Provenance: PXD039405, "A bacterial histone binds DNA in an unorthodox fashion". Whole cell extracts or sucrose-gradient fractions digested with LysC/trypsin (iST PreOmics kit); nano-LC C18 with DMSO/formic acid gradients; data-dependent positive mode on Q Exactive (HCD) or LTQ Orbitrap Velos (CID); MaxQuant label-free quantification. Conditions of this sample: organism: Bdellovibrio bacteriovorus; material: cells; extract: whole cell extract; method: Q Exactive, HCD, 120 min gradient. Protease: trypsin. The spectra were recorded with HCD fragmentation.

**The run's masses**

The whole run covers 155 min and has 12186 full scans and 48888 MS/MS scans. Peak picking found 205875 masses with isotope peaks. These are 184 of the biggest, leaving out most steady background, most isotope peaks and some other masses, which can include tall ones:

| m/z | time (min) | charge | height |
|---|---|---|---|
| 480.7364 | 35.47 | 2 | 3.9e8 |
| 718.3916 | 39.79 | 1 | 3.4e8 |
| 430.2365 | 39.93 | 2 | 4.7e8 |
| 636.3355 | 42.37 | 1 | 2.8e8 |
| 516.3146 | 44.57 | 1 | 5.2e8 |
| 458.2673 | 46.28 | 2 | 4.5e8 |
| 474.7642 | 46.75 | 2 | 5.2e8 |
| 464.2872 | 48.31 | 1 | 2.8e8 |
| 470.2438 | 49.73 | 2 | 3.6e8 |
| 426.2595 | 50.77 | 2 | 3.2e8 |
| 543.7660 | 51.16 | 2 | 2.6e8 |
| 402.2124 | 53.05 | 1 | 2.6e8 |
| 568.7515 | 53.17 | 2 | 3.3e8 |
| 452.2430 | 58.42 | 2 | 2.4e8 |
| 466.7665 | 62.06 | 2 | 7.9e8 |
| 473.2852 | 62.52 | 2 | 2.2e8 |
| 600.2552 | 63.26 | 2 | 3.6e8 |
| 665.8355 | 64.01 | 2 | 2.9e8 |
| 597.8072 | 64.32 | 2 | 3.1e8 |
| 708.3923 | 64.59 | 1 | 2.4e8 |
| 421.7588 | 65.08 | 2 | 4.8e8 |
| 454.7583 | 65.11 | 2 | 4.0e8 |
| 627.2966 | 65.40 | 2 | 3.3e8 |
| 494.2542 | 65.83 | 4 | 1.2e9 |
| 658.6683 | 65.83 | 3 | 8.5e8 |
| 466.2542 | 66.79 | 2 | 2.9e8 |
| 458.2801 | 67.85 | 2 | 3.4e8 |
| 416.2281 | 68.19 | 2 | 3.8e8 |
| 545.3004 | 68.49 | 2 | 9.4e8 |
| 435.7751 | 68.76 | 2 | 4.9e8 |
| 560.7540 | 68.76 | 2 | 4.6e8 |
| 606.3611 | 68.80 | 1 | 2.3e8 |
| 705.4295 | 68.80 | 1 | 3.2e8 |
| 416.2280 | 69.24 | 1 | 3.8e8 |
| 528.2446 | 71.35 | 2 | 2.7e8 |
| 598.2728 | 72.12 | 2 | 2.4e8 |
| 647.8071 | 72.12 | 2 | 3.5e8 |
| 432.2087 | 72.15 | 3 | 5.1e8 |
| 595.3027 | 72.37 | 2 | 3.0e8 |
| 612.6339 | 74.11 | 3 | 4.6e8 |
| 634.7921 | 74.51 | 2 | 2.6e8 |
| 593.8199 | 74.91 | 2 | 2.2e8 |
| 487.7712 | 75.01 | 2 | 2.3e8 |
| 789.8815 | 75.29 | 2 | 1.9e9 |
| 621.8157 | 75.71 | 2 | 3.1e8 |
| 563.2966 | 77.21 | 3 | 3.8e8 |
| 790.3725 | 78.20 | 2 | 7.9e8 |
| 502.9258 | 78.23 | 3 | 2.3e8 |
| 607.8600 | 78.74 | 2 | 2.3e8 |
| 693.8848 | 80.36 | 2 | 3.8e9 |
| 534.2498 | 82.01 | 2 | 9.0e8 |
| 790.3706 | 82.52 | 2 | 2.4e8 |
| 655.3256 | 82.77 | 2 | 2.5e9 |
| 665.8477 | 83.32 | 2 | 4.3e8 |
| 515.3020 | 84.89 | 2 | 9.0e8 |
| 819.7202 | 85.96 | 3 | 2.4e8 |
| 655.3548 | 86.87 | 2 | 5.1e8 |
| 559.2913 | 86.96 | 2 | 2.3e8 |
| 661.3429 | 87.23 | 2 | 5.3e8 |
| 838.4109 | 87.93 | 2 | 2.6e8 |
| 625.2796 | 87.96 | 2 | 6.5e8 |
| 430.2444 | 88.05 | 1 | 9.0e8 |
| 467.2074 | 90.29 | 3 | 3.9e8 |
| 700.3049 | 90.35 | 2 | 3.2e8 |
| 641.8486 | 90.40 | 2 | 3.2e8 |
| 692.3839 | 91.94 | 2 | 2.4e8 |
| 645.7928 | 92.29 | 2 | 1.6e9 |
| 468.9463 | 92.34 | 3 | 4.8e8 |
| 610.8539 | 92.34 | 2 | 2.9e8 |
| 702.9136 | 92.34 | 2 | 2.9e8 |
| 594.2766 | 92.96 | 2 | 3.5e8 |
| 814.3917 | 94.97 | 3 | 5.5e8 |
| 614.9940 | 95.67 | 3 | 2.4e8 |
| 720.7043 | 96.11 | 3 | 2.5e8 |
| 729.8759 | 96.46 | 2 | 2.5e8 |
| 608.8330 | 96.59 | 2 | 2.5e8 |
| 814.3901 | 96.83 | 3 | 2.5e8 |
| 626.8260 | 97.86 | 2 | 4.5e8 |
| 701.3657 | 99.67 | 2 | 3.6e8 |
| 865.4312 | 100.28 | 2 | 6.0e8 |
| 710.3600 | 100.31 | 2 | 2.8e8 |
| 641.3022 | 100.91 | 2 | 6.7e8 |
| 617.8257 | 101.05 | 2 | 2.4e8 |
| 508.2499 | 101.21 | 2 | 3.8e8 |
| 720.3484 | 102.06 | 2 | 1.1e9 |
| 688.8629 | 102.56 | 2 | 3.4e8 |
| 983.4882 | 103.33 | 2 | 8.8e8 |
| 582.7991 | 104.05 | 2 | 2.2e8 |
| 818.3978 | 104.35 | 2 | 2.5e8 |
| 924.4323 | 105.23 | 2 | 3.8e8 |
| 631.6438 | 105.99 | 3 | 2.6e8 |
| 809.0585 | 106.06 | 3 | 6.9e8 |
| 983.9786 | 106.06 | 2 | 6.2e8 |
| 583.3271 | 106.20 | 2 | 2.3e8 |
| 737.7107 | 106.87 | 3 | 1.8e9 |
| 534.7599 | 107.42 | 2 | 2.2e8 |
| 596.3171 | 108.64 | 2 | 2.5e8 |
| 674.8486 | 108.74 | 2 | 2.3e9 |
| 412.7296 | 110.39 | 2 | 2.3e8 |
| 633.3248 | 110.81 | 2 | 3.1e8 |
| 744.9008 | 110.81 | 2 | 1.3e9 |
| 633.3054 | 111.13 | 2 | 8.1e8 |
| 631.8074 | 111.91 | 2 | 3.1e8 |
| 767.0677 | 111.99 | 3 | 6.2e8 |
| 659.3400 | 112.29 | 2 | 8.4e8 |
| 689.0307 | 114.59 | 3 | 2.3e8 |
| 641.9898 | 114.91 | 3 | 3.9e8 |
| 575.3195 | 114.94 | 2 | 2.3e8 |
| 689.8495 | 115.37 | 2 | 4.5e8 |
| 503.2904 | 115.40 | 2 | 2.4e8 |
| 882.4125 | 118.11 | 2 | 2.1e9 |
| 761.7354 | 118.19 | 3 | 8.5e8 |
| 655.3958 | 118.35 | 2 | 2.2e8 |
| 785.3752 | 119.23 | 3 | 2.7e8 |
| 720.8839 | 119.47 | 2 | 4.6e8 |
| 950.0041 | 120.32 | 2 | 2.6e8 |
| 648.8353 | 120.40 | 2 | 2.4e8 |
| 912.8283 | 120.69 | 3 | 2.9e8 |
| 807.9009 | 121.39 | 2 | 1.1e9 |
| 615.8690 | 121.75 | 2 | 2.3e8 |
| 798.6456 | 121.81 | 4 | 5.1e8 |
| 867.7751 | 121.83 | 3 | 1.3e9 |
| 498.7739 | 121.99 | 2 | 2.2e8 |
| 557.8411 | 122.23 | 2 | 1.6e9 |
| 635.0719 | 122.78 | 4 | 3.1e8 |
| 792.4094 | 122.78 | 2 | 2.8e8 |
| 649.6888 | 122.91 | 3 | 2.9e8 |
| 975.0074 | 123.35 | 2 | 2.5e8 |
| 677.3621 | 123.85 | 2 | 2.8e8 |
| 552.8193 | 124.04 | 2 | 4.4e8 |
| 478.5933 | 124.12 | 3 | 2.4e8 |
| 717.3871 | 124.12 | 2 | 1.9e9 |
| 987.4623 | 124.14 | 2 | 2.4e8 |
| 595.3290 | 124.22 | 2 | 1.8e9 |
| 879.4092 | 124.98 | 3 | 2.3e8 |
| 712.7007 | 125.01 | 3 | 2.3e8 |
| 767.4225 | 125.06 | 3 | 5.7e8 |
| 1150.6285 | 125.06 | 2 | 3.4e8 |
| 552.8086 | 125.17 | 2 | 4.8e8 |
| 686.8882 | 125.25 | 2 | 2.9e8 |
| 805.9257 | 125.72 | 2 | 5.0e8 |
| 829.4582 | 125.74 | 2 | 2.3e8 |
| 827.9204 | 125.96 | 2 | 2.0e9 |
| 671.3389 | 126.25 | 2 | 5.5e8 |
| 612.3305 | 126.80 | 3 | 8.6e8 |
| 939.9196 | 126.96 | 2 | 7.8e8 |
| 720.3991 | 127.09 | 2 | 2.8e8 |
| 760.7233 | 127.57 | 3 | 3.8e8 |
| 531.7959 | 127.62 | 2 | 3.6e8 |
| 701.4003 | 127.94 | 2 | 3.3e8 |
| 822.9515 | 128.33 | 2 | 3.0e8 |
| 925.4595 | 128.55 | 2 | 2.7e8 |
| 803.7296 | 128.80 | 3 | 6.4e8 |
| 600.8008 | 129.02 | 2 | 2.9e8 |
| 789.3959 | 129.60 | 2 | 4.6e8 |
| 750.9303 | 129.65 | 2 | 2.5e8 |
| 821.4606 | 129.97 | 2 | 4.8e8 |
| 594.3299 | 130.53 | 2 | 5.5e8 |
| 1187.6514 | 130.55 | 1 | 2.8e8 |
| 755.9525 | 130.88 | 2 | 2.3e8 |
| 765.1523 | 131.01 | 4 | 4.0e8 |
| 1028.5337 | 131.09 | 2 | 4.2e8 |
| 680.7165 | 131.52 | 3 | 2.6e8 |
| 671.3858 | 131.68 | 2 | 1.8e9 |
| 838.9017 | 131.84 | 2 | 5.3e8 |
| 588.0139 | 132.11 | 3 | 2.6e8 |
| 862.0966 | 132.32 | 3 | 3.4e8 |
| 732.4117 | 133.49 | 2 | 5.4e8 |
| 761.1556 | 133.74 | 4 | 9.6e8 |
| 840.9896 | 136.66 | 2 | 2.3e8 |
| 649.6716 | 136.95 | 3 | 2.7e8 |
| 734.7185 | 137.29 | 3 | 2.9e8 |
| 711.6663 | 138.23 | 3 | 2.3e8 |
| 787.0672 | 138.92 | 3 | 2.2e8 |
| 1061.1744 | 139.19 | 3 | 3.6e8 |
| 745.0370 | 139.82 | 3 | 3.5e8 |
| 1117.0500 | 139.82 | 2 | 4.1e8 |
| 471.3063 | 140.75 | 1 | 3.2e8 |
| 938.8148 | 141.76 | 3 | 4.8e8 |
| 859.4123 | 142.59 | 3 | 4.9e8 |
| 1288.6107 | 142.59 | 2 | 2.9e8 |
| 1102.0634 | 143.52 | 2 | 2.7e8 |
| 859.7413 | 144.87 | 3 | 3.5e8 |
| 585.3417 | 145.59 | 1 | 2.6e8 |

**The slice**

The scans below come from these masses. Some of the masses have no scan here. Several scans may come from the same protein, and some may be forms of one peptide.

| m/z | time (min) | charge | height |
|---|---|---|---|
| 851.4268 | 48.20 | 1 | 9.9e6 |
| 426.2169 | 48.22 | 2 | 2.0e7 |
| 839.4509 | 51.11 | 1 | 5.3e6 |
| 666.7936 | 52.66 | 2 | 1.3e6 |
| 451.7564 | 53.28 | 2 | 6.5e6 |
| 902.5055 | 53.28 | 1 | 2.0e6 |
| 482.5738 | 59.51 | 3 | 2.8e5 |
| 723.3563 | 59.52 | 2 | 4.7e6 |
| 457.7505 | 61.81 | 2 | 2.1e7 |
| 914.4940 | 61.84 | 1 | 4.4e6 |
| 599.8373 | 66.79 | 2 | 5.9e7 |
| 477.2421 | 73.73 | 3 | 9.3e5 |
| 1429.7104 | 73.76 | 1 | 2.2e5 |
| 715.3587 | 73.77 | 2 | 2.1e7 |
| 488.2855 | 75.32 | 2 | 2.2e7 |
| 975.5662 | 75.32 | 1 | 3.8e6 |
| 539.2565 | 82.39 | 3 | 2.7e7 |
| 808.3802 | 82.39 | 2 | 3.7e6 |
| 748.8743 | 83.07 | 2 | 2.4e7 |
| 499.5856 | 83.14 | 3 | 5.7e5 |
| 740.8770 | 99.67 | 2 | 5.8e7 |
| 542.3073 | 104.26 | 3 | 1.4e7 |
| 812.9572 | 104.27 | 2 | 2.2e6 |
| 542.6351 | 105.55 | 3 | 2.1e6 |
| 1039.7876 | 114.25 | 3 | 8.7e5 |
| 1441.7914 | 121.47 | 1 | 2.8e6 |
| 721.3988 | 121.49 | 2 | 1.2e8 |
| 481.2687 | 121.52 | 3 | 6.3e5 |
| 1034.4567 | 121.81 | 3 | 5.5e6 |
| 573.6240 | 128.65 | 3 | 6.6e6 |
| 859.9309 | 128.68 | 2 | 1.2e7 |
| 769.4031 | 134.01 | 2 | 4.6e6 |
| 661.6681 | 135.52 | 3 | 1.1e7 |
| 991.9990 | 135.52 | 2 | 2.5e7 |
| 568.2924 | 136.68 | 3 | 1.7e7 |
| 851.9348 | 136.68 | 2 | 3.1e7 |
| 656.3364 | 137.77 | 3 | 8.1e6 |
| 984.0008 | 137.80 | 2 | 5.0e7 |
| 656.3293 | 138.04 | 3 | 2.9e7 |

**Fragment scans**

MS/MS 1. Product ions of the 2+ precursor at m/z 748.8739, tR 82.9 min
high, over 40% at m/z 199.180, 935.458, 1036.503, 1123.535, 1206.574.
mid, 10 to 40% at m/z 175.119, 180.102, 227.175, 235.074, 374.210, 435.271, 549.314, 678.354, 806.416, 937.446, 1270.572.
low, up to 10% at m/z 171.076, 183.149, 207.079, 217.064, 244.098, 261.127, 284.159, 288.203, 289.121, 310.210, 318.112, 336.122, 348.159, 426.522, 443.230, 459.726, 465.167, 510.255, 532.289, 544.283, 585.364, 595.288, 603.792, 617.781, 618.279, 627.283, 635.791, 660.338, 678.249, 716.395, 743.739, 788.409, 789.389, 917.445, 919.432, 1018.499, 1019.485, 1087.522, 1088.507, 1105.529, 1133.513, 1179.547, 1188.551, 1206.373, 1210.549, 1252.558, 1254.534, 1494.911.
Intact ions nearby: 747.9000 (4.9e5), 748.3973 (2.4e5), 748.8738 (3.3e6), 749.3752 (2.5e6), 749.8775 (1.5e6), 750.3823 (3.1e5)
Top hit: LIM(ox)STEQENFIR
Confidence: 99%
Explained peaks:
1123.54 → y9
199.18 → a2
1206.57 → y10-CH4SO
1036.50 → y8
935.46 → y7
806.42 → y6
227.18 → b2
1270.57 → y10
549.31 → y4
374.21 → b3
678.35 → y5
175.12 → y1
235.07 → internal-M(ox)S
435.27 → y3
1105.53 → y9-H2O
288.20 → y2
917.45 → y7-H2O
1018.50 → y8-H2O
789.39 → y6-NH3
217.06 → internal-M(ox)S-H2O
1019.49 → y8-NH3
261.13 → internal-IM(ox)
207.08 → internal-M(ox)S-CO
318.11 → internal-M(ox)ST-H2O
544.28 → b5-H2O
635.79 → y10^2+
603.79 → y10-CH4SO^2+
532.29 → y4-NH3
1252.56 → y10-H2O
788.41 → y6-H2O
348.16 → internal-IM(ox)S
465.17 → internal-M(ox)STE
310.21 → b3-CH4SO
443.23 → b4-H2O
336.12 → internal-M(ox)ST

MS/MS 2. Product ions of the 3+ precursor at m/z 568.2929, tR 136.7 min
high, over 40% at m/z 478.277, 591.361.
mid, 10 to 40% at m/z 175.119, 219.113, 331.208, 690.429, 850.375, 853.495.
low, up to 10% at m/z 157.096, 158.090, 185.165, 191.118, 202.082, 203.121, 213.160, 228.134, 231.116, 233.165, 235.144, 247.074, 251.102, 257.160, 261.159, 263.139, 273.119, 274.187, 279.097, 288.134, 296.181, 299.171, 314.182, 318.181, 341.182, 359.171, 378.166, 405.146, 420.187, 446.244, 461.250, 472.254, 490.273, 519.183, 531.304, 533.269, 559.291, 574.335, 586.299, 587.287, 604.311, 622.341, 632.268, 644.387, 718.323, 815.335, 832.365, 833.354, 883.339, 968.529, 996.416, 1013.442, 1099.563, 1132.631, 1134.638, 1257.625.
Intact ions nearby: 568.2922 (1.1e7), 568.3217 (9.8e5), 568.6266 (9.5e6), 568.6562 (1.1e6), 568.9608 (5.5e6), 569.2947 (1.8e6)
Top hit: FALNSAMDYVIFGVR
Confidence: 99%
Explained peaks:
591.36 → y5
478.28 → y4
331.21 → y3
690.43 → y6
175.12 → y1
850.38 → b8
853.50 → y7
219.11 → b2
461.25 → y4-NH3
968.53 → y8
314.18 → b3-H2O
191.12 → a2
185.17 → internal-VI-CO
604.31 → b6
251.10 → internal-DY-CO
833.35 → b8-NH3
233.17 → internal-IF-CO
1013.44 → b9
587.29 → b6-NH3
247.07 → internal-MD
318.18 → internal-IFG
996.42 → b9-NH3
158.09 → y1-NH3
202.08 → internal-NS
446.24 → b4
533.27 → b5
1099.56 → y9
213.16 → internal-VI
257.16 → y2-NH3
235.14 → internal-YV-CO
586.30 → b6-H2O
273.12 → internal-NSA
228.13 → internal-LN
263.14 → internal-YV
574.34 → y5-NH3
261.16 → internal-IF
279.10 → internal-DY
832.37 → b8-H2O
157.10 → internal-GV
296.18 → y5^2+
405.15 → internal-SAMD
718.32 → b7-NH3
378.17 → internal-DYV
274.19 → y2
299.17 → internal-ALN
1257.63 → y11

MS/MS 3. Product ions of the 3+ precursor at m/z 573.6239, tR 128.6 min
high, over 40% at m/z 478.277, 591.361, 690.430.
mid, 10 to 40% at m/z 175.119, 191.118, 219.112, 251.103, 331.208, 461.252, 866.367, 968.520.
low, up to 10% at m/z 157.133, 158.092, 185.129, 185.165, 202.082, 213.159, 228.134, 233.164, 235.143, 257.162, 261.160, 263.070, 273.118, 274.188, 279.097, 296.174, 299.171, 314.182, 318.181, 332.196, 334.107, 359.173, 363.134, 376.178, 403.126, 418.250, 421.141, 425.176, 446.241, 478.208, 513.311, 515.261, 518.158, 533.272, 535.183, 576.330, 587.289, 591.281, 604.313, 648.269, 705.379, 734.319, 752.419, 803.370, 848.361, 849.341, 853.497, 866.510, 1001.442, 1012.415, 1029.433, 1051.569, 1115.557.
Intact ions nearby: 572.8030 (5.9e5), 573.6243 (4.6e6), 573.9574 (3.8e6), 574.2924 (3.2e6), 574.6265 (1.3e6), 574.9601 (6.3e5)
Relative to scan 2, this peptide measures about 15.99 Da heavier. Shared peaks include that scan's y1, y2, y3, y4, y5, y6, y7 and y8. Shifted by that mass: that scan's b8 to 866.37, b9 to 1029.43, y9 to 1115.56.
Top hit: FALNSAM(ox)DYVIFGVR
Confidence: 99%
Explained peaks:
591.36 → y5
478.28 → y4
690.43 → y6
331.21 → y3
866.37 → b8
175.12 → y1
219.11 → b2
191.12 → a2
968.52 → y8
251.10 → internal-DY-CO
461.25 → y4-NH3
263.07 → internal-M(ox)D
853.50 → y7
233.16 → internal-IF-CO
314.18 → b3-H2O
849.34 → b8-NH3
158.09 → y1-NH3
446.24 → b4
185.17 → internal-VI-CO
533.27 → b5
604.31 → b6
1012.42 → b9-NH3
421.14 → internal-SAM(ox)D
318.18 → internal-IFG
257.16 → y2-NH3
279.10 → internal-DY
334.11 → internal-AM(ox)D
515.26 → b5-H2O
332.20 → b3
202.08 → internal-NS
228.13 → internal-LN
848.36 → b8-H2O
299.17 → internal-ALN
1029.43 → b9
734.32 → b7-NH3
213.16 → internal-VI
1115.56 → y9
274.19 → y2
273.12 → internal-NSA
261.16 → internal-IF
1001.44 → a9
157.13 → internal-AL-CO
185.13 → internal-AL

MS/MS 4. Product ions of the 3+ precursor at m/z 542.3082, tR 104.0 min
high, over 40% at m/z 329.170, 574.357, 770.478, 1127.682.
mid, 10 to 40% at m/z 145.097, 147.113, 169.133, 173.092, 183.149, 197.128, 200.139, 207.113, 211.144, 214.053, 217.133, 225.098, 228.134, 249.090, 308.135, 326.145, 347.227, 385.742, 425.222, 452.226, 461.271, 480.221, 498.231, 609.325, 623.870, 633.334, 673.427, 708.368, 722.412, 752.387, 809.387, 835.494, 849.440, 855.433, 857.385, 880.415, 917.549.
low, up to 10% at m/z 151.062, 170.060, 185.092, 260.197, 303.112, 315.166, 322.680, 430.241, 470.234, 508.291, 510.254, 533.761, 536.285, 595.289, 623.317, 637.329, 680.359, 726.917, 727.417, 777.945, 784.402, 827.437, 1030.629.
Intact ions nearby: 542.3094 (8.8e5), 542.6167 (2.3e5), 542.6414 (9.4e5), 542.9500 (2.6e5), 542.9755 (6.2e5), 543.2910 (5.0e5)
Top hit: ATTSHPLFPVLNSLK
Confidence: 99%
Explained peaks:
770.48 → y7
574.36 → y5
1127.68 → y10
145.10 → a2
385.74 → y7^2+
673.43 → y6
461.27 → y4
147.11 → y1
169.13 → internal-PV-CO
326.15 → internal-TSH
855.43 → b8
173.09 → b2
917.55 → y8
308.14 → internal-TSH-H2O
197.13 → internal-PV
211.14 → internal-PL
708.37 → b7
200.14 → internal-LN-CO
498.23 → b5
183.15 → internal-PL-CO
225.10 → internal-SH
347.23 → y3
480.22 → b5-H2O
623.87 → y11-H2O^2+
228.13 → internal-LN
470.23 → a5
315.17 → internal-LNS
595.29 → b6
827.44 → a8
260.20 → y2
1030.63 → y9
726.92 → y13^2+

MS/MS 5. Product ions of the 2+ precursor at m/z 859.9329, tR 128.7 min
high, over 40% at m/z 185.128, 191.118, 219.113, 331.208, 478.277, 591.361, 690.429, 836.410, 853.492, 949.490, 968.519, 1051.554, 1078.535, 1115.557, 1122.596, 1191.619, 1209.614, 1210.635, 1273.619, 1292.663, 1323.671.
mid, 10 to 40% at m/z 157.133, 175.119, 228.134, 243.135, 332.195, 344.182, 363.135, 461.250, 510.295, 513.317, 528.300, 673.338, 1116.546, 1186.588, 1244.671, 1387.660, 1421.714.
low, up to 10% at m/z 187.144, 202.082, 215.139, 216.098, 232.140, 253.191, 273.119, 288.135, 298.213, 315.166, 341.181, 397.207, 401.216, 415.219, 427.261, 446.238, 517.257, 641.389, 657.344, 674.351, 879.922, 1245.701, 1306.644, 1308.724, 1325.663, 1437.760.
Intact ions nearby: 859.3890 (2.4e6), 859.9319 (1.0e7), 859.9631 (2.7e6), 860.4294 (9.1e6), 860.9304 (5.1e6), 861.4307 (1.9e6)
The same neutral mass as scan 3, in a different charge state and at about the same time. Recurring here: scan 3's y1, y3, y4, y5, y6, y7, y8 and y9.
Top hit: FALNSAM(ox)DYVIFGVR
Confidence: 99%
Explained peaks:
219.11 → b2
853.49 → y7
968.52 → y8
591.36 → y5
478.28 → y4
1051.55 → y9-CH4SO
1323.67 → y12-CH4SO
191.12 → a2
1122.60 → y10-CH4SO
690.43 → y6
331.21 → y3
185.13 → internal-AL
1115.56 → y9
1273.62 → y11
1186.59 → y10
175.12 → y1
1387.66 → y12
157.13 → internal-AL-CO
228.13 → internal-LN
332.20 → b3
461.25 → y4-NH3
202.08 → internal-NS
446.24 → b4
273.12 → internal-NSA
315.17 → internal-LNS

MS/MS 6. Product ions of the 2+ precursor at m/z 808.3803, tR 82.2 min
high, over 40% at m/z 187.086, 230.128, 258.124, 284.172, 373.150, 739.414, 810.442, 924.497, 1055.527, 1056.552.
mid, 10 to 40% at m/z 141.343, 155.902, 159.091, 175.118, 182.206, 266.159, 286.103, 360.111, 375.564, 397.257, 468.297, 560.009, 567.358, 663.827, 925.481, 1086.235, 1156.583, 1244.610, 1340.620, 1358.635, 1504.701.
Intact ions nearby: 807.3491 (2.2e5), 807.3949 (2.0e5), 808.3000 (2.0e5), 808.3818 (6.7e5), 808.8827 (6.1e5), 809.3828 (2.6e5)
Top hit: AWDSTMNAGDVALHK
Confidence: 99%
Explained peaks:
924.50 → y9
230.13 → a2
258.12 → b2
1055.53 → y10
739.41 → y7
373.15 → b3
810.44 → y8
284.17 → y2
397.26 → y3
1358.64 → y13
1340.62 → y13-H2O
1156.58 → y11
567.36 → y5
468.30 → y4
266.16 → y2-H2O
159.09 → imm. W

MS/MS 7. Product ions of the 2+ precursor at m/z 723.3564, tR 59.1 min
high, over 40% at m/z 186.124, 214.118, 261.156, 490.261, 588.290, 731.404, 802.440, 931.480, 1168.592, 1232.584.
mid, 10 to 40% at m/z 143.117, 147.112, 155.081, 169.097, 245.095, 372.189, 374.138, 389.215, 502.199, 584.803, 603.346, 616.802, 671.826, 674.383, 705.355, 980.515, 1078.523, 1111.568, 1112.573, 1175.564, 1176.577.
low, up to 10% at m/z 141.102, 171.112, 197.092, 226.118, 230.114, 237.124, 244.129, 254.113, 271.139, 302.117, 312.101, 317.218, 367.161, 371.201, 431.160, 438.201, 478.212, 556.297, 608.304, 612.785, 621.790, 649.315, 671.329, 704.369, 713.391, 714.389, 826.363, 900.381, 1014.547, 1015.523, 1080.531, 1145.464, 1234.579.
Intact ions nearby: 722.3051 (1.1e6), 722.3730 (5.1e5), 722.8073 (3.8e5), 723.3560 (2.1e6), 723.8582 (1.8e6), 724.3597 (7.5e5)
Top hit: NVGPM(ox)EAGALTQNK
Confidence: 99%
Explained peaks:
731.40 → y7
186.12 → a2
588.29 → y11^2+
931.48 → y9
802.44 → y8
490.26 → y4
261.16 → y2
1232.58 → y12
214.12 → b2
1168.59 → y12-CH4SO
603.35 → y5
674.38 → y6
616.80 → y12^2+
372.19 → y3-NH3
389.22 → y3
584.80 → y12-CH4SO^2+
1078.52 → y10
245.10 → internal-PM(ox)
1176.58 → y11 M+1
147.11 → y1
374.14 → internal-PM(ox)E
1175.56 → y11
502.20 → internal-PM(ox)EAG
155.08 → internal-GP
1111.57 → y11-CH4SO
431.16 → internal-GPM(ox)E
271.14 → b3
244.13 → y2-NH3
254.11 → b3-NH3
371.20 → y3-H2O
302.12 → internal-GPM(ox)
713.39 → y7-H2O
197.09 → b2-NH3
230.11 → internal-TQ

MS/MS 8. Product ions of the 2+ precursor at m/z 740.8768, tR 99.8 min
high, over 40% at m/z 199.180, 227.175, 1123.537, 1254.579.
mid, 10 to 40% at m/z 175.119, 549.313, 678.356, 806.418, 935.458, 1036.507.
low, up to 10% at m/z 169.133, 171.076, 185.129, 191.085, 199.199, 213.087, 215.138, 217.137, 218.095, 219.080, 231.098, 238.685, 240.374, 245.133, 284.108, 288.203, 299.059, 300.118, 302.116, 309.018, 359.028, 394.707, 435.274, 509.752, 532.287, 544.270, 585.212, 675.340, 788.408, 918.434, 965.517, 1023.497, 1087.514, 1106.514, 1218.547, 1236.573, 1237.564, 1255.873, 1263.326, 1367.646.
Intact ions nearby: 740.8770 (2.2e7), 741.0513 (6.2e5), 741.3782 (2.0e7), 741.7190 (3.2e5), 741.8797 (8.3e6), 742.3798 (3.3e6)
Relative to scan 1, this peptide measures about 15.99 Da lighter. Recurring here: that scan's y2, y3, y4, y5, y6, y7, y8 and y9. Shifted by that mass: scan 1's y10 to 1254.58.
Top hit: LIMSTEQENFIR
Confidence: 99%
Explained peaks:
1254.58 → y10
199.18 → a2
1123.54 → y9
227.18 → b2
806.42 → y6
1036.51 → y8
935.46 → y7
549.31 → y4
175.12 → y1
678.36 → y5
1237.56 → y10-NH3
1236.57 → y10-H2O
219.08 → internal-MS
1106.51 → y9-NH3
217.14 → internal-IM-CO
288.20 → y2
918.43 → y7-NH3
435.27 → y3
788.41 → y6-H2O
509.75 → y8-H2O^2+
191.09 → internal-MS-CO
245.13 → internal-IM
532.29 → y4-NH3
394.71 → y6-H2O^2+
213.09 → internal-TE-H2O
675.34 → b6
231.10 → internal-TE

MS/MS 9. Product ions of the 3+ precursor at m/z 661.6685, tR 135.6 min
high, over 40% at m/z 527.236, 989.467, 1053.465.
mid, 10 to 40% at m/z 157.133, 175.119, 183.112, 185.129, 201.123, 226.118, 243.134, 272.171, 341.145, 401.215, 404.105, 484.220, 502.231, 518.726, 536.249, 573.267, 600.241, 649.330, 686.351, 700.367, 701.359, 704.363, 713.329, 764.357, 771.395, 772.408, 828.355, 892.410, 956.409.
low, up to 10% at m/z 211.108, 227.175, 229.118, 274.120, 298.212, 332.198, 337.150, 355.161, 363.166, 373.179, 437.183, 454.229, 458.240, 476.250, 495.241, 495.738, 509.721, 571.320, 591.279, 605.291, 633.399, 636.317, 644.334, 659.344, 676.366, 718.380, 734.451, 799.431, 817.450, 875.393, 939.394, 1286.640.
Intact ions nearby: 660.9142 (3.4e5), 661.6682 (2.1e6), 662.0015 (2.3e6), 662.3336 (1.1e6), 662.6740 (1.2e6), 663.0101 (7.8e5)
Top hit: EVGSFALLIPQDLYM(ox)DR
Confidence: 99%
Explained peaks:
989.47 → y8-CH4SO
1053.47 → y8
527.24 → y8^2+
828.36 → y6
573.27 → b6-H2O
764.36 → y6-CH4SO
226.12 → internal-PQ
341.15 → internal-PQD
686.35 → b7-H2O
201.12 → a2
175.12 → y1
956.41 → y7
704.36 → b7
649.33 → y5-CH4SO
600.24 → y4
713.33 → y5
892.41 → y7-CH4SO
185.13 → internal-AL
157.13 → internal-AL-CO
502.23 → b5-H2O
518.73 → y8-NH3^2+
536.25 → y4-CH4SO
799.43 → b8-H2O
495.74 → y8-CH4SO^2+ M+1
676.37 → a7
591.28 → b6
939.39 → y7-NH3
229.12 → b2
817.45 → b8
495.24 → y8-CH4SO^2+
363.17 → internal-GSFA
298.21 → internal-ALL
454.23 → internal-IPQD
355.16 → b4-H2O
211.11 → b2-H2O
227.18 → internal-LL
437.18 → y3
332.20 → internal-FAL

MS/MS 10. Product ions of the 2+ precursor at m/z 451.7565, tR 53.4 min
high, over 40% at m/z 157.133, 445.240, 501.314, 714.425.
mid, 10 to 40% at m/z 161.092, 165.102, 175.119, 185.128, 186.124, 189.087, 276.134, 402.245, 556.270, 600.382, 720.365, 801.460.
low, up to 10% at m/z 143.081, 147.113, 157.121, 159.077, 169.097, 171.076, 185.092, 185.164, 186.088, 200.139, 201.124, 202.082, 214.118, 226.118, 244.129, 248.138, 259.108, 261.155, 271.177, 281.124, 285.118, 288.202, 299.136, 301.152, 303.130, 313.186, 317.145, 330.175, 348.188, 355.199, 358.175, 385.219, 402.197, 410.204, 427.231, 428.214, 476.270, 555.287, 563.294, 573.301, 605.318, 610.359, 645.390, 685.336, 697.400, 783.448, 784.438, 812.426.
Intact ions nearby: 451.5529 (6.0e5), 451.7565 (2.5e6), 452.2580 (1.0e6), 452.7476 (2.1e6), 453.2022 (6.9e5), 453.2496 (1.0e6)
Top hit: TSNVVNLR
Confidence: 99%
Explained peaks:
501.31 → y4
714.43 → y6
600.38 → y5
161.09 → a2
402.25 → y3
175.12 → y1
189.09 → b2
801.46 → y7
186.12 → internal-NV-CO
427.23 → internal-NVVN
784.44 → y7-NH3
303.13 → b3
697.40 → y6-NH3
214.12 → internal-NV
202.08 → internal-SN
385.22 → y3-NH3
285.12 → b3-H2O
288.20 → y2
271.18 → y2-NH3
402.20 → b4
171.08 → b2-H2O
783.45 → y7-H2O
313.19 → internal-NVV
301.15 → internal-SNV

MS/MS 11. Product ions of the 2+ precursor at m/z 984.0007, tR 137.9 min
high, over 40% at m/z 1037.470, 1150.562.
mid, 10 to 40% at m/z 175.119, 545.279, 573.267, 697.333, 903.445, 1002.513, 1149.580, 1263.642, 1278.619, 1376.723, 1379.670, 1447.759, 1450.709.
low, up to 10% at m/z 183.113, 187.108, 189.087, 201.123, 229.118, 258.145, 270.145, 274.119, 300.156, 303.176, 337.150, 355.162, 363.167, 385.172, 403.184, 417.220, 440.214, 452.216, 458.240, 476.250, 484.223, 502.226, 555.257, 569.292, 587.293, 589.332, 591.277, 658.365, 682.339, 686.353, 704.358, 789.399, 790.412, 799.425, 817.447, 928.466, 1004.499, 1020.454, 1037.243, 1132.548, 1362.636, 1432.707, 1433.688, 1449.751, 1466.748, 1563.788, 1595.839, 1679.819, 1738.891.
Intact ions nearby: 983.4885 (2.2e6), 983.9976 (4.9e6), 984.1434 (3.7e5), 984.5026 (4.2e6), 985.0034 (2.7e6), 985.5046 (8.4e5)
Compared with scan 9, the neutral mass is about 16.00 Da lighter. Shared peaks include that scan's b2, b6, b7, b8 and y1. Shifted by that mass: scan 9's y5 to 697.33, y8 to 1037.47.
Top hit: EVGSFALLIPQDLYMDR
Confidence: 99%
Explained peaks:
1037.47 → y8
1150.56 → y9
1263.64 → y10
1376.72 → y11
697.33 → y5
573.27 → b6-H2O
1447.76 → y12
175.12 → y1
686.35 → b7-H2O
789.40 → y13-NH3^2+
502.23 → b5-H2O
229.12 → b2
201.12 → a2
704.36 → b7
817.45 → b8
591.28 → b6
363.17 → internal-GSFA
1738.89 → y15
355.16 → b4-H2O
1132.55 → y9-H2O
1020.45 → y8-NH3
258.15 → a3

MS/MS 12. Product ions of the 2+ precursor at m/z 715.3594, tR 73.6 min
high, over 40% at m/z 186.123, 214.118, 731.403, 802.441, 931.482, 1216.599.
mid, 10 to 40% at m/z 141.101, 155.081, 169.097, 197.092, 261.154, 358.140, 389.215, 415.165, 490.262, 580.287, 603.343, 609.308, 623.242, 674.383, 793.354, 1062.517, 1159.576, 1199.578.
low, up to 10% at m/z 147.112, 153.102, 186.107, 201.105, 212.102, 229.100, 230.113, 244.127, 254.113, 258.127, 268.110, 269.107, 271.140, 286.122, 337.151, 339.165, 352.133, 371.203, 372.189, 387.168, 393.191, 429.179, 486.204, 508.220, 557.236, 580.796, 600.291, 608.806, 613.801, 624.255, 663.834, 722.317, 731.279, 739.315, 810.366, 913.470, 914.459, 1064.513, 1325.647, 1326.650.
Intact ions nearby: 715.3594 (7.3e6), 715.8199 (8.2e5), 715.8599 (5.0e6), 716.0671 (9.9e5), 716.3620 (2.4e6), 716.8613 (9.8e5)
Relative to scan 7, the neutral mass is about 15.99 Da lighter. Shared peaks include that scan's y2, y3, y4, y5, y6, y7, y8 and y9. Moved by the same mass, divided by the ion's charge: that scan's y10 to 1062.52, y11 to 1159.58, y11^2+ to 580.29, y12 to 1216.60, y12^2+ to 608.81.
Top hit: NVGPMEAGALTQNK
Confidence: 99%
Explained peaks:
186.12 → a2
731.40 → y7
802.44 → y8
1216.60 → y12
214.12 → b2
931.48 → y9
490.26 → y4
1159.58 → y11
1062.52 → y10
603.34 → y5
155.08 → internal-GP
580.29 → y11^2+
261.15 → y2
358.14 → internal-PME
674.38 → y6
389.22 → y3
197.09 → b2-NH3
415.17 → internal-GPME
1199.58 → y12-NH3
609.31 → y12^2+ M+1
229.10 → internal-PM
201.11 → internal-PM-CO
271.14 → b3
372.19 → y3-NH3
913.47 → y9-H2O
608.81 → y12^2+
254.11 → b3-NH3
286.12 → internal-GPM
739.32 → b8-NH3
914.46 → y9-NH3
600.29 → y12-NH3^2+
212.10 → internal-TQ-H2O
244.13 → y2-NH3
486.20 → internal-PMEAG
371.20 → y3-H2O
147.11 → y1
429.18 → internal-PMEA
230.11 → internal-TQ
557.24 → internal-PMEAGA

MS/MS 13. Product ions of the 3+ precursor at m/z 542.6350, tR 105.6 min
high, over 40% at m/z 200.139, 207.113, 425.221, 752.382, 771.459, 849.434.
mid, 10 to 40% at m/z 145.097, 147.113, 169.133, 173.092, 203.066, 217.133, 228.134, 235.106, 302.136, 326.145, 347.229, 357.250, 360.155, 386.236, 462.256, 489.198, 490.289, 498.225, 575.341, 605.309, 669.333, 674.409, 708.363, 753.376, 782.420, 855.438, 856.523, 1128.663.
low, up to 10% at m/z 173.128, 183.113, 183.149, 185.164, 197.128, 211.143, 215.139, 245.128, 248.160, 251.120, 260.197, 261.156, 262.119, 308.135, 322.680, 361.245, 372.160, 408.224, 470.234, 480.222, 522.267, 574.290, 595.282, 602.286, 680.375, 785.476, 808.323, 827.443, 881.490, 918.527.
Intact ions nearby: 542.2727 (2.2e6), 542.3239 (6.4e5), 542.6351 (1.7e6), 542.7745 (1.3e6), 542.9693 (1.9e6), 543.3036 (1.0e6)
Relative to scan 4, the neutral mass is about 0.98 Da heavier. Recurring here: that scan's b2, b5, b6, b7, b8, y1, y2 and y3. Moved by the same mass, divided by the ion's charge: that scan's y4 to 462.26, y5 to 575.34, y6 to 674.41, y7 to 771.46, y7^2+ to 386.24.
Top hit: ATTSHPLFPVLN(deam)SLK
Confidence: 99%
Explained peaks:
771.46 → y7
575.34 → y5
462.26 → y4
147.11 → y1
347.23 → y3
1128.66 → y10
855.44 → b8
145.10 → a2
326.15 → internal-TSH
708.36 → b7
498.23 → b5
173.09 → b2
386.24 → y7^2+
674.41 → y6
918.53 → y8
260.20 → y2
680.38 → a7
827.44 → a8
308.14 → internal-TSH-H2O
480.22 → b5-H2O
470.23 → a5
595.28 → b6

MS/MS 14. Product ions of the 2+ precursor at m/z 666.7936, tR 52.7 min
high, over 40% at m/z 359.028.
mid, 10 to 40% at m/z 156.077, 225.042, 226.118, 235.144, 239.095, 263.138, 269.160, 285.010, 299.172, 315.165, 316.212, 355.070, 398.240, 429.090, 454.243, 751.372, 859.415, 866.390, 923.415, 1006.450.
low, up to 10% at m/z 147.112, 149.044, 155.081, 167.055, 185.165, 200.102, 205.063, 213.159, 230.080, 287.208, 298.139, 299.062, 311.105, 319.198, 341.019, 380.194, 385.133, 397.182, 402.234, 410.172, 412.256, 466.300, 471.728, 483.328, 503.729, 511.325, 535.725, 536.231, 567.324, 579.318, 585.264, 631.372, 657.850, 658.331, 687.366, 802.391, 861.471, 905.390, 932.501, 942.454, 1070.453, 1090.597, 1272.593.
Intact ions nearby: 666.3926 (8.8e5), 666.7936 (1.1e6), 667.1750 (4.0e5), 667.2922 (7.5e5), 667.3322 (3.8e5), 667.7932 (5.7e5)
Top hit: VYM(ox)GN(deam)GDIMTSK
Confidence: 99%
Explained peaks:
923.42 → y9
235.14 → a2
1006.45 → y10-CH4SO
866.39 → y8
263.14 → b2
751.37 → y7
503.73 → y10-CH4SO^2+
1070.45 → y10
579.32 → y5
147.11 → y1
410.17 → b3
905.39 → y9-H2O
536.23 → y10^2+ M+1
535.73 → y10^2+

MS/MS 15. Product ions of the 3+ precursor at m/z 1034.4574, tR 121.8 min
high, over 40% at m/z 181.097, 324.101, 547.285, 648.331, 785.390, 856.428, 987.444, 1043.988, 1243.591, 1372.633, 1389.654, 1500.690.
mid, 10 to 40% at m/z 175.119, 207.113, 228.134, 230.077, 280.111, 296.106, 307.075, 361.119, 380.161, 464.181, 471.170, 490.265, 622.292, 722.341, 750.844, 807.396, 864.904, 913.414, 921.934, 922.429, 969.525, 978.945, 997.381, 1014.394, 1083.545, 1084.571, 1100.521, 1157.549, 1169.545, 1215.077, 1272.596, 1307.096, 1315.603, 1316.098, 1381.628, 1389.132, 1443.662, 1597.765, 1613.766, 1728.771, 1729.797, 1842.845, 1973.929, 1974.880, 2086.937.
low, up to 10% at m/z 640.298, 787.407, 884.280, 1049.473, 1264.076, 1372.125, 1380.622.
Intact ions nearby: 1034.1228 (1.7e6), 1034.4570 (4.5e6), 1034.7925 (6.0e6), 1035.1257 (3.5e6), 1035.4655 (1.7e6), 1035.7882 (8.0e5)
Top hit: YC(cam)FSNDNLLMNDLGAEC(cam)NLAHTGSVER picked at isotope +1
Confidence: 99%
Explained peaks:
324.10 → b2
785.39 → y7
648.33 → y6
856.43 → y8
1500.69 → y14
547.29 → y5
987.44 → y18^2+
1043.99 → y19^2+
1372.63 → y12
1243.59 → y11
922.43 → y17^2+ M+1
750.84 → y14^2+
807.40 → y15^2+
1613.77 → y15
921.93 → y17^2+
1316.10 → y24^2+ M+1
1157.55 → y21^2+
296.11 → a2
175.12 → y1
1842.85 → y17
1100.52 → y20^2+
969.53 → y9
1443.66 → y13
1389.13 → y25^2+
864.90 → y16^2+
230.08 → internal-ND
1083.55 → y10
361.12 → internal-MND
471.17 → b3
1728.77 → y16
1315.60 → y24^2+
722.34 → y13^2+
978.95 → y18-NH3^2+
913.41 → y17-NH3^2+
2086.94 → y19
997.38 → b8-NH3
490.27 → y4
1307.10 → y24-NH3^2+
622.29 → y11^2+
464.18 → internal-FSND
1014.39 → b8
1215.08 → y22^2+
228.13 → internal-NL
1380.62 → y25-NH3^2+
884.28 → b7-NH3

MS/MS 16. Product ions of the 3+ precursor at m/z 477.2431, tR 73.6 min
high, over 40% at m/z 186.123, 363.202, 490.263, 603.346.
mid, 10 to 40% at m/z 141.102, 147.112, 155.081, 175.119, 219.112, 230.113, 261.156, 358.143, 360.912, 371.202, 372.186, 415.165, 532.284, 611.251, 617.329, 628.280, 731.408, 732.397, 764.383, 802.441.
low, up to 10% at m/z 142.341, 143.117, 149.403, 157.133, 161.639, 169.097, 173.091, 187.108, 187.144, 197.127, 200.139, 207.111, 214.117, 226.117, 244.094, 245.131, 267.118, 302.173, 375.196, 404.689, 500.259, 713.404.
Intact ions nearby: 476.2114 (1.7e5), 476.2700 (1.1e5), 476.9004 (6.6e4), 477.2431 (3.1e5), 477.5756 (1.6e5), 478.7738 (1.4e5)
The same neutral mass as scan 12, in a different charge state and at about the same time. Recurring here: scan 12's b2, y1, y2, y4, y5, y7 and y8.
Top hit: NVGPMEAGALTQNK
Confidence: 99%
Explained peaks:
490.26 → y4
186.12 → a2
603.35 → y5
261.16 → y2
731.41 → y7
155.08 → internal-GP
372.19 → y3-NH3
802.44 → y8
628.28 → b6
147.11 → y1
611.25 → b6-NH3
371.20 → y3-H2O
358.14 → internal-PME
415.17 → internal-GPME
230.11 → internal-TQ
214.12 → b2
713.40 → y7-H2O
302.17 → y5^2+

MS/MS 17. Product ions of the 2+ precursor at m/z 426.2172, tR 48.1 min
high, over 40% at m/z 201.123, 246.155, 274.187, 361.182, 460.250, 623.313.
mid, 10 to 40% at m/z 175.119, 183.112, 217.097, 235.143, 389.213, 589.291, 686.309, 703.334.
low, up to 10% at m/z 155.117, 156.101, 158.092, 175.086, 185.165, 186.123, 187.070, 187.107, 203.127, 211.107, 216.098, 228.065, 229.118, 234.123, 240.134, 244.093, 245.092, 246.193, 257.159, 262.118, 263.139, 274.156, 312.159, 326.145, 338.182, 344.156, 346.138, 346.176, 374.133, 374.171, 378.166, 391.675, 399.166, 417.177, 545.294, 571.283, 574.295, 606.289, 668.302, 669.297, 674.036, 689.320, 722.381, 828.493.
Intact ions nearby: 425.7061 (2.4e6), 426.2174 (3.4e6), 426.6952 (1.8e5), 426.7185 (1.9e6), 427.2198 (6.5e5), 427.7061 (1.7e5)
Top hit: EVYVDAR
Confidence: 99%
Explained peaks:
246.16 → y2
623.31 → y5
361.18 → y3
201.12 → a2
460.25 → y4
235.14 → internal-VY-CO
175.12 → y1
158.09 → y1-NH3
344.16 → y3-NH3
263.14 → internal-VY
229.12 → b2
211.11 → b2-H2O
312.16 → y5^2+
374.17 → b3-H2O
378.17 → internal-YVD
722.38 → y6
187.07 → internal-DA

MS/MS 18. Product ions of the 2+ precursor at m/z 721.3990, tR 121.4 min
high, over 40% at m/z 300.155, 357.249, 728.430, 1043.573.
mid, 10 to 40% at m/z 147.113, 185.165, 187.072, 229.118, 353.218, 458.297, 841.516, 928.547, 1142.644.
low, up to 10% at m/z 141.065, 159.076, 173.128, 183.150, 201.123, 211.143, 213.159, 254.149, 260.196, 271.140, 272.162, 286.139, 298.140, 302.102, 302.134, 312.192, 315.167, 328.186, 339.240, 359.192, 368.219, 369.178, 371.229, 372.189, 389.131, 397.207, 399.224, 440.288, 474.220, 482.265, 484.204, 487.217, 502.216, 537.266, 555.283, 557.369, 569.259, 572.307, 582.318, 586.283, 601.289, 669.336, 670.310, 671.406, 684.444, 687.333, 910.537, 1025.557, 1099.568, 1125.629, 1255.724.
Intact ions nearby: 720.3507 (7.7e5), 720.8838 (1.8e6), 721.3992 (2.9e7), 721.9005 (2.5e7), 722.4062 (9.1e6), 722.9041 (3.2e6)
Top hit: ADLVDSLGNVTPIK
Confidence: 99%
Explained peaks:
1043.57 → y10
357.25 → y3
300.16 → b3
728.43 → y7
458.30 → y4
928.55 → y9
1142.64 → y11
841.52 → y8
187.07 → b2
185.17 → internal-LV-CO
147.11 → y1
229.12 → internal-DL
201.12 → internal-SL
272.16 → a3
183.15 → internal-PI-CO
328.19 → internal-DLV
371.23 → a4
1025.56 → y10-H2O
211.14 → internal-PI
399.22 → b4
671.41 → y6
260.20 → y2
372.19 → internal-SLGN
213.16 → internal-LV
440.29 → y4-H2O
557.37 → y5
159.08 → a2
173.13 → internal-SL-CO
302.13 → internal-VDS
339.24 → y3-H2O
1255.72 → y12
910.54 → y9-H2O
271.14 → internal-GNV
312.19 → internal-TPI
315.17 → internal-NVT

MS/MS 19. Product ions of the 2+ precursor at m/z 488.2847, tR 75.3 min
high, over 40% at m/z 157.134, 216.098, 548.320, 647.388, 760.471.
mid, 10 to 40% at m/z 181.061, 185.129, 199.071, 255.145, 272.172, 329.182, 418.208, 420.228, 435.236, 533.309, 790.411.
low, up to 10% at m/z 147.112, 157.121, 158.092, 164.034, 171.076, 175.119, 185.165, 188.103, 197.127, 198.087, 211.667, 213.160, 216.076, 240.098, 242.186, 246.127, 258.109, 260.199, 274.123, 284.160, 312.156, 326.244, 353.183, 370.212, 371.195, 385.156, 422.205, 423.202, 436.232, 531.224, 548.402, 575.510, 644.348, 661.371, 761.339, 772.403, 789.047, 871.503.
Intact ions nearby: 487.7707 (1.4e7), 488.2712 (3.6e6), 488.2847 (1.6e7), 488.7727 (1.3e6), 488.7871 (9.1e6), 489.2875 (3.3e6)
Top hit: SQIVIYPR
Confidence: 99%
Explained peaks:
216.10 → b2
760.47 → y6
647.39 → y5
548.32 → y4
255.15 → y2-NH3
435.24 → y3
329.18 → b3
272.17 → y2
418.21 → y3-NH3
199.07 → b2-NH3
175.12 → y1
213.16 → internal-IV
871.50 → y7-NH3
185.17 → internal-IV-CO
188.10 → a2
312.16 → b3-NH3
198.09 → b2-H2O
326.24 → internal-IVI
158.09 → y1-NH3
Another precursor seems to contribute: AIEQLC(cam)LK, charge 2, m/z 487.77; its peaks: y1 147.11, b2 185.13, y2 260.20, y3 420.23, y4 533.31, y5 661.37, y6 790.41

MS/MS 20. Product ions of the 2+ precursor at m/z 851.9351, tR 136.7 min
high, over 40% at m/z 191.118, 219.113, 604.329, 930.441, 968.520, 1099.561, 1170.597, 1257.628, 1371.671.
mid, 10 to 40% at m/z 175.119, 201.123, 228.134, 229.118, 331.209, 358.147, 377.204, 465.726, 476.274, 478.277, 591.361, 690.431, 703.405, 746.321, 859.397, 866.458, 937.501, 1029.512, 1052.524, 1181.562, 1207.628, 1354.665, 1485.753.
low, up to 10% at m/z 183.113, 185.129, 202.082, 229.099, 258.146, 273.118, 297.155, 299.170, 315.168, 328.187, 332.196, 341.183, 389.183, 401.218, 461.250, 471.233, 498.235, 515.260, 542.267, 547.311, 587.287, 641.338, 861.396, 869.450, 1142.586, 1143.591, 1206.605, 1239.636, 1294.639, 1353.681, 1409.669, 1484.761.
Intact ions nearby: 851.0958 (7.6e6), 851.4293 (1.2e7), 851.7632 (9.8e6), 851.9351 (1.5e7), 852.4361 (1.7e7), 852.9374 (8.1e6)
Same neutral mass as scan 2, at another charge and at about the same time. The peaks in common include scan 2's y1, y3, y4, y5, y6, y8, y9 and y11.
Top hit: FALNSAMDYVIFGVR
Confidence: 99%
Explained peaks:
1257.63 → y11
1099.56 → y9
968.52 → y8
219.11 → b2
1170.60 → y10
1371.67 → y12
191.12 → a2
478.28 → y4
690.43 → y6
591.36 → y5
228.13 → internal-LN
331.21 → y3
175.12 → y1
299.17 → internal-ALN
202.08 → internal-NS
185.13 → internal-AL
332.20 → b3
273.12 → internal-NSA
587.29 → b6-NH3
1484.76 → y13
515.26 → b5-H2O
315.17 → internal-LNS
461.25 → y4-NH3
297.16 → internal-LNS-H2O

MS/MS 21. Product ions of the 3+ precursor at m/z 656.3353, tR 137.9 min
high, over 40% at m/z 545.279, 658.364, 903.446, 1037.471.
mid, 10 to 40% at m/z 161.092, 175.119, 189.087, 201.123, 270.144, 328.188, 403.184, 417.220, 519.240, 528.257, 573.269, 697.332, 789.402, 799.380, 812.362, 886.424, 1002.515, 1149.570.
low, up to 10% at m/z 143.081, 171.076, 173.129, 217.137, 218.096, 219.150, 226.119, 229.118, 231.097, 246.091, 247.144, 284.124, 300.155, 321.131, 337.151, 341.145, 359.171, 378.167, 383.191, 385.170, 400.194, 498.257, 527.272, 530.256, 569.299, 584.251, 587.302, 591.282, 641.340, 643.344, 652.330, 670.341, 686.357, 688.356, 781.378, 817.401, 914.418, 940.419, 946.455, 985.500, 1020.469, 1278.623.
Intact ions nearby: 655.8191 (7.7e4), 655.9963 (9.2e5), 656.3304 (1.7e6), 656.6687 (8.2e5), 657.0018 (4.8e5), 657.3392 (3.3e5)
The same neutral mass as scan 11, in a different charge state and at about the same time. Recurring here: scan 11's b2, b6, y1, y5 and y8.
Top hit: EVGSFALLIPQDLYMDR
Confidence: 99%
Explained peaks:
1037.47 → y8
789.40 → y13-NH3^2+
175.12 → y1
519.24 → y8^2+
201.12 → a2
812.36 → y6
573.27 → b6-H2O
697.33 → y5
584.25 → y4
229.12 → b2
940.42 → y7
591.28 → b6
341.15 → internal-PQD
686.36 → b7-H2O
Another precursor seems to contribute: STVDLATEFVNMIQNQR, charge 3, m/z 655.99; its peaks: b2 189.09, b4 403.18, y3 417.22, y4 545.28, b6 587.30, y5 658.36, b7 688.36, y7 903.45, y8 1002.52, y10 1278.62

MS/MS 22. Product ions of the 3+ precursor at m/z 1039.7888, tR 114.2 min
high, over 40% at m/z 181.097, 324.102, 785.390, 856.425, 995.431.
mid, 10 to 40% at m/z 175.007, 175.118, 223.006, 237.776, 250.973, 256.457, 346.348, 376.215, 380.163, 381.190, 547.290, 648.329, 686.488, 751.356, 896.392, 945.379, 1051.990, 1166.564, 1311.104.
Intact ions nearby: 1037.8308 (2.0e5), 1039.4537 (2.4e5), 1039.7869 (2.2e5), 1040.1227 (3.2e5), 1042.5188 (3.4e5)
Top hit: YC(cam)FSNDNLLM(ox)NDLGAEC(cam)NLAHTGSVER picked at isotope +1
Confidence: 85%
Explained peaks:
324.10 → b2
785.39 → y7
856.43 → y8
995.43 → y18^2+
1051.99 → y19^2+
547.29 → y5
648.33 → y6
175.12 → y1

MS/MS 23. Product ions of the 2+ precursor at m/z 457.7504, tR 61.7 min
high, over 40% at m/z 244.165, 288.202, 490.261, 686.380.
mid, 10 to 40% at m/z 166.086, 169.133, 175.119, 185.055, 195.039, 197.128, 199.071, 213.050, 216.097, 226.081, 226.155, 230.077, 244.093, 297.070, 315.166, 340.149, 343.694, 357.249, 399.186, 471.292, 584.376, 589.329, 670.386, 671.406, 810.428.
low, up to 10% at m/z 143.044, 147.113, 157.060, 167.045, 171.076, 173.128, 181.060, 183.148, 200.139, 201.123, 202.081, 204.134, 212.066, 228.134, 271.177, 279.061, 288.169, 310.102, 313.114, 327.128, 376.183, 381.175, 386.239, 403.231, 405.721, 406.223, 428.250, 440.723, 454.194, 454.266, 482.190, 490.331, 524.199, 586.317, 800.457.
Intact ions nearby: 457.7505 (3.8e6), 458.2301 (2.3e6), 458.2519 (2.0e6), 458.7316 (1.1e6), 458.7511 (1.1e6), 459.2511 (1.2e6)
Top hit: NESINLPK
Confidence: 99%
Explained peaks:
244.17 → y2
671.41 → y6
216.10 → a2
315.17 → internal-SIN
584.38 → y5
226.08 → b2-H2O
244.09 → b2
226.16 → y2-H2O
471.29 → y4
357.25 → y3
147.11 → y1
454.27 → y4-NH3
800.46 → y7
313.11 → b3-H2O
428.25 → internal-SINL
Another precursor seems to contribute: DNPVSDIR, charge 2, m/z 458.23; its peaks: y1 175.12, b2 230.08, y2 288.20, b3 327.13, y3 403.23, y4 490.26, y5 589.33, y6 686.38

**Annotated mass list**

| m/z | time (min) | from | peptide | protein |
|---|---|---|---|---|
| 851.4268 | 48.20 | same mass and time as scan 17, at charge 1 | EVYVDAR | Uncharacterized protein (Q6ML11) |
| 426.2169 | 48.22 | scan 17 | EVYVDAR | Uncharacterized protein (Q6ML11) |
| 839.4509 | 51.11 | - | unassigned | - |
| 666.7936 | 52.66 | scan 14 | VYM(ox)GN(deam)GDIMTSK | a variant or close relative of Uncharacterized protein (Q6ML11) |
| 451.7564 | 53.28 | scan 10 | TSNVVNLR | Uncharacterized protein (Q6ML11) |
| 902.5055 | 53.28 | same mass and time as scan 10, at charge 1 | TSNVVNLR | Uncharacterized protein (Q6ML11) |
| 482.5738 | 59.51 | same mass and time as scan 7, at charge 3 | NVGPM(ox)EAGALTQNK | Uncharacterized protein (Q6ML11) |
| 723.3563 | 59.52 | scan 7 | NVGPM(ox)EAGALTQNK | Uncharacterized protein (Q6ML11) |
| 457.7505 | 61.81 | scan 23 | NESINLPK | Uncharacterized protein (Q6ML11) |
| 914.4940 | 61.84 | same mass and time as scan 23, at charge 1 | NESINLPK | Uncharacterized protein (Q6ML11) |
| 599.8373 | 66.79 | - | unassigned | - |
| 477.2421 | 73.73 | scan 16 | NVGPMEAGALTQNK | Uncharacterized protein (Q6ML11) |
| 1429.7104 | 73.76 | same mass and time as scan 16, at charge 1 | NVGPMEAGALTQNK | Uncharacterized protein (Q6ML11) |
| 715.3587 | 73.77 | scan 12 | NVGPMEAGALTQNK | Uncharacterized protein (Q6ML11) |
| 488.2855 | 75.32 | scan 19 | SQIVIYPR | Uncharacterized protein (Q6ML11) |
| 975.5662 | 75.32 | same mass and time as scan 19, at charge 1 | SQIVIYPR | Uncharacterized protein (Q6ML11) |
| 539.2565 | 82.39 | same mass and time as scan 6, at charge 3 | AWDSTMNAGDVALHK | Uncharacterized protein (Q6ML11) |
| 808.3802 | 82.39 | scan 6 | AWDSTMNAGDVALHK | Uncharacterized protein (Q6ML11) |
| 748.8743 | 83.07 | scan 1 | LIM(ox)STEQENFIR | Uncharacterized protein (Q6ML11) |
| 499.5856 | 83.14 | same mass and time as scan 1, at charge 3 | LIM(ox)STEQENFIR | Uncharacterized protein (Q6ML11) |
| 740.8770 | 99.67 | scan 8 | LIMSTEQENFIR | Uncharacterized protein (Q6ML11) |
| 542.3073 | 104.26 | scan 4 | ATTSHPLFPVLNSLK | Uncharacterized protein (Q6ML11) |
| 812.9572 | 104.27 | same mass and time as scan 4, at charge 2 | ATTSHPLFPVLNSLK | Uncharacterized protein (Q6ML11) |
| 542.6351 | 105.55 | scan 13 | ATTSHPLFPVLN(deam)SLK | Uncharacterized protein (Q6ML11) |
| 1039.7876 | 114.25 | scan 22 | YC(cam)FSNDNLLM(ox)NDLGAEC(cam)NLAHTGSVER picked at isotope +1 | Uncharacterized protein (Q6ML11) |
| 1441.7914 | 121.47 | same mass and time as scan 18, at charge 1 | ADLVDSLGNVTPIK | Uncharacterized protein (Q6ML11) |
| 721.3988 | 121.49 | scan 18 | ADLVDSLGNVTPIK | Uncharacterized protein (Q6ML11) |
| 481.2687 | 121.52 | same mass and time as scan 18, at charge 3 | ADLVDSLGNVTPIK | Uncharacterized protein (Q6ML11) |
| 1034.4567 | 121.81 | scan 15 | YC(cam)FSNDNLLMNDLGAEC(cam)NLAHTGSVER picked at isotope +1 | Uncharacterized protein (Q6ML11) |
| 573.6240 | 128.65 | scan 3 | FALNSAM(ox)DYVIFGVR | Uncharacterized protein (Q6ML11) |
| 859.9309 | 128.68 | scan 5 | FALNSAM(ox)DYVIFGVR | Uncharacterized protein (Q6ML11) |
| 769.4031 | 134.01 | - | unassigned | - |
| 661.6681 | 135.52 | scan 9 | EVGSFALLIPQDLYM(ox)DR | Uncharacterized protein (Q6ML11) |
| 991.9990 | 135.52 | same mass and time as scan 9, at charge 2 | EVGSFALLIPQDLYM(ox)DR | Uncharacterized protein (Q6ML11) |
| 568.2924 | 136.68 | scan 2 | FALNSAMDYVIFGVR | Uncharacterized protein (Q6ML11) |
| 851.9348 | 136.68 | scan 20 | FALNSAMDYVIFGVR | Uncharacterized protein (Q6ML11) |
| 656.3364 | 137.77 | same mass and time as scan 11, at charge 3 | EVGSFALLIPQDLYMDR | Uncharacterized protein (Q6ML11) |
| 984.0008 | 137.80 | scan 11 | EVGSFALLIPQDLYMDR | Uncharacterized protein (Q6ML11) |
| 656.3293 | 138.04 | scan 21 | EVGSFALLIPQDLYMDR | Uncharacterized protein (Q6ML11) |

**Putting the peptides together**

- Scans 1, 2, 3, 4, 5, 6, 7, 8, 9, 10, 11, 12, 13, 14, 15, 16, 17, 18, 19, 20, 21, 22 and 23: 13 peptides of Uncharacterized protein (Bd2212, Q6ML11) or of its close relatives.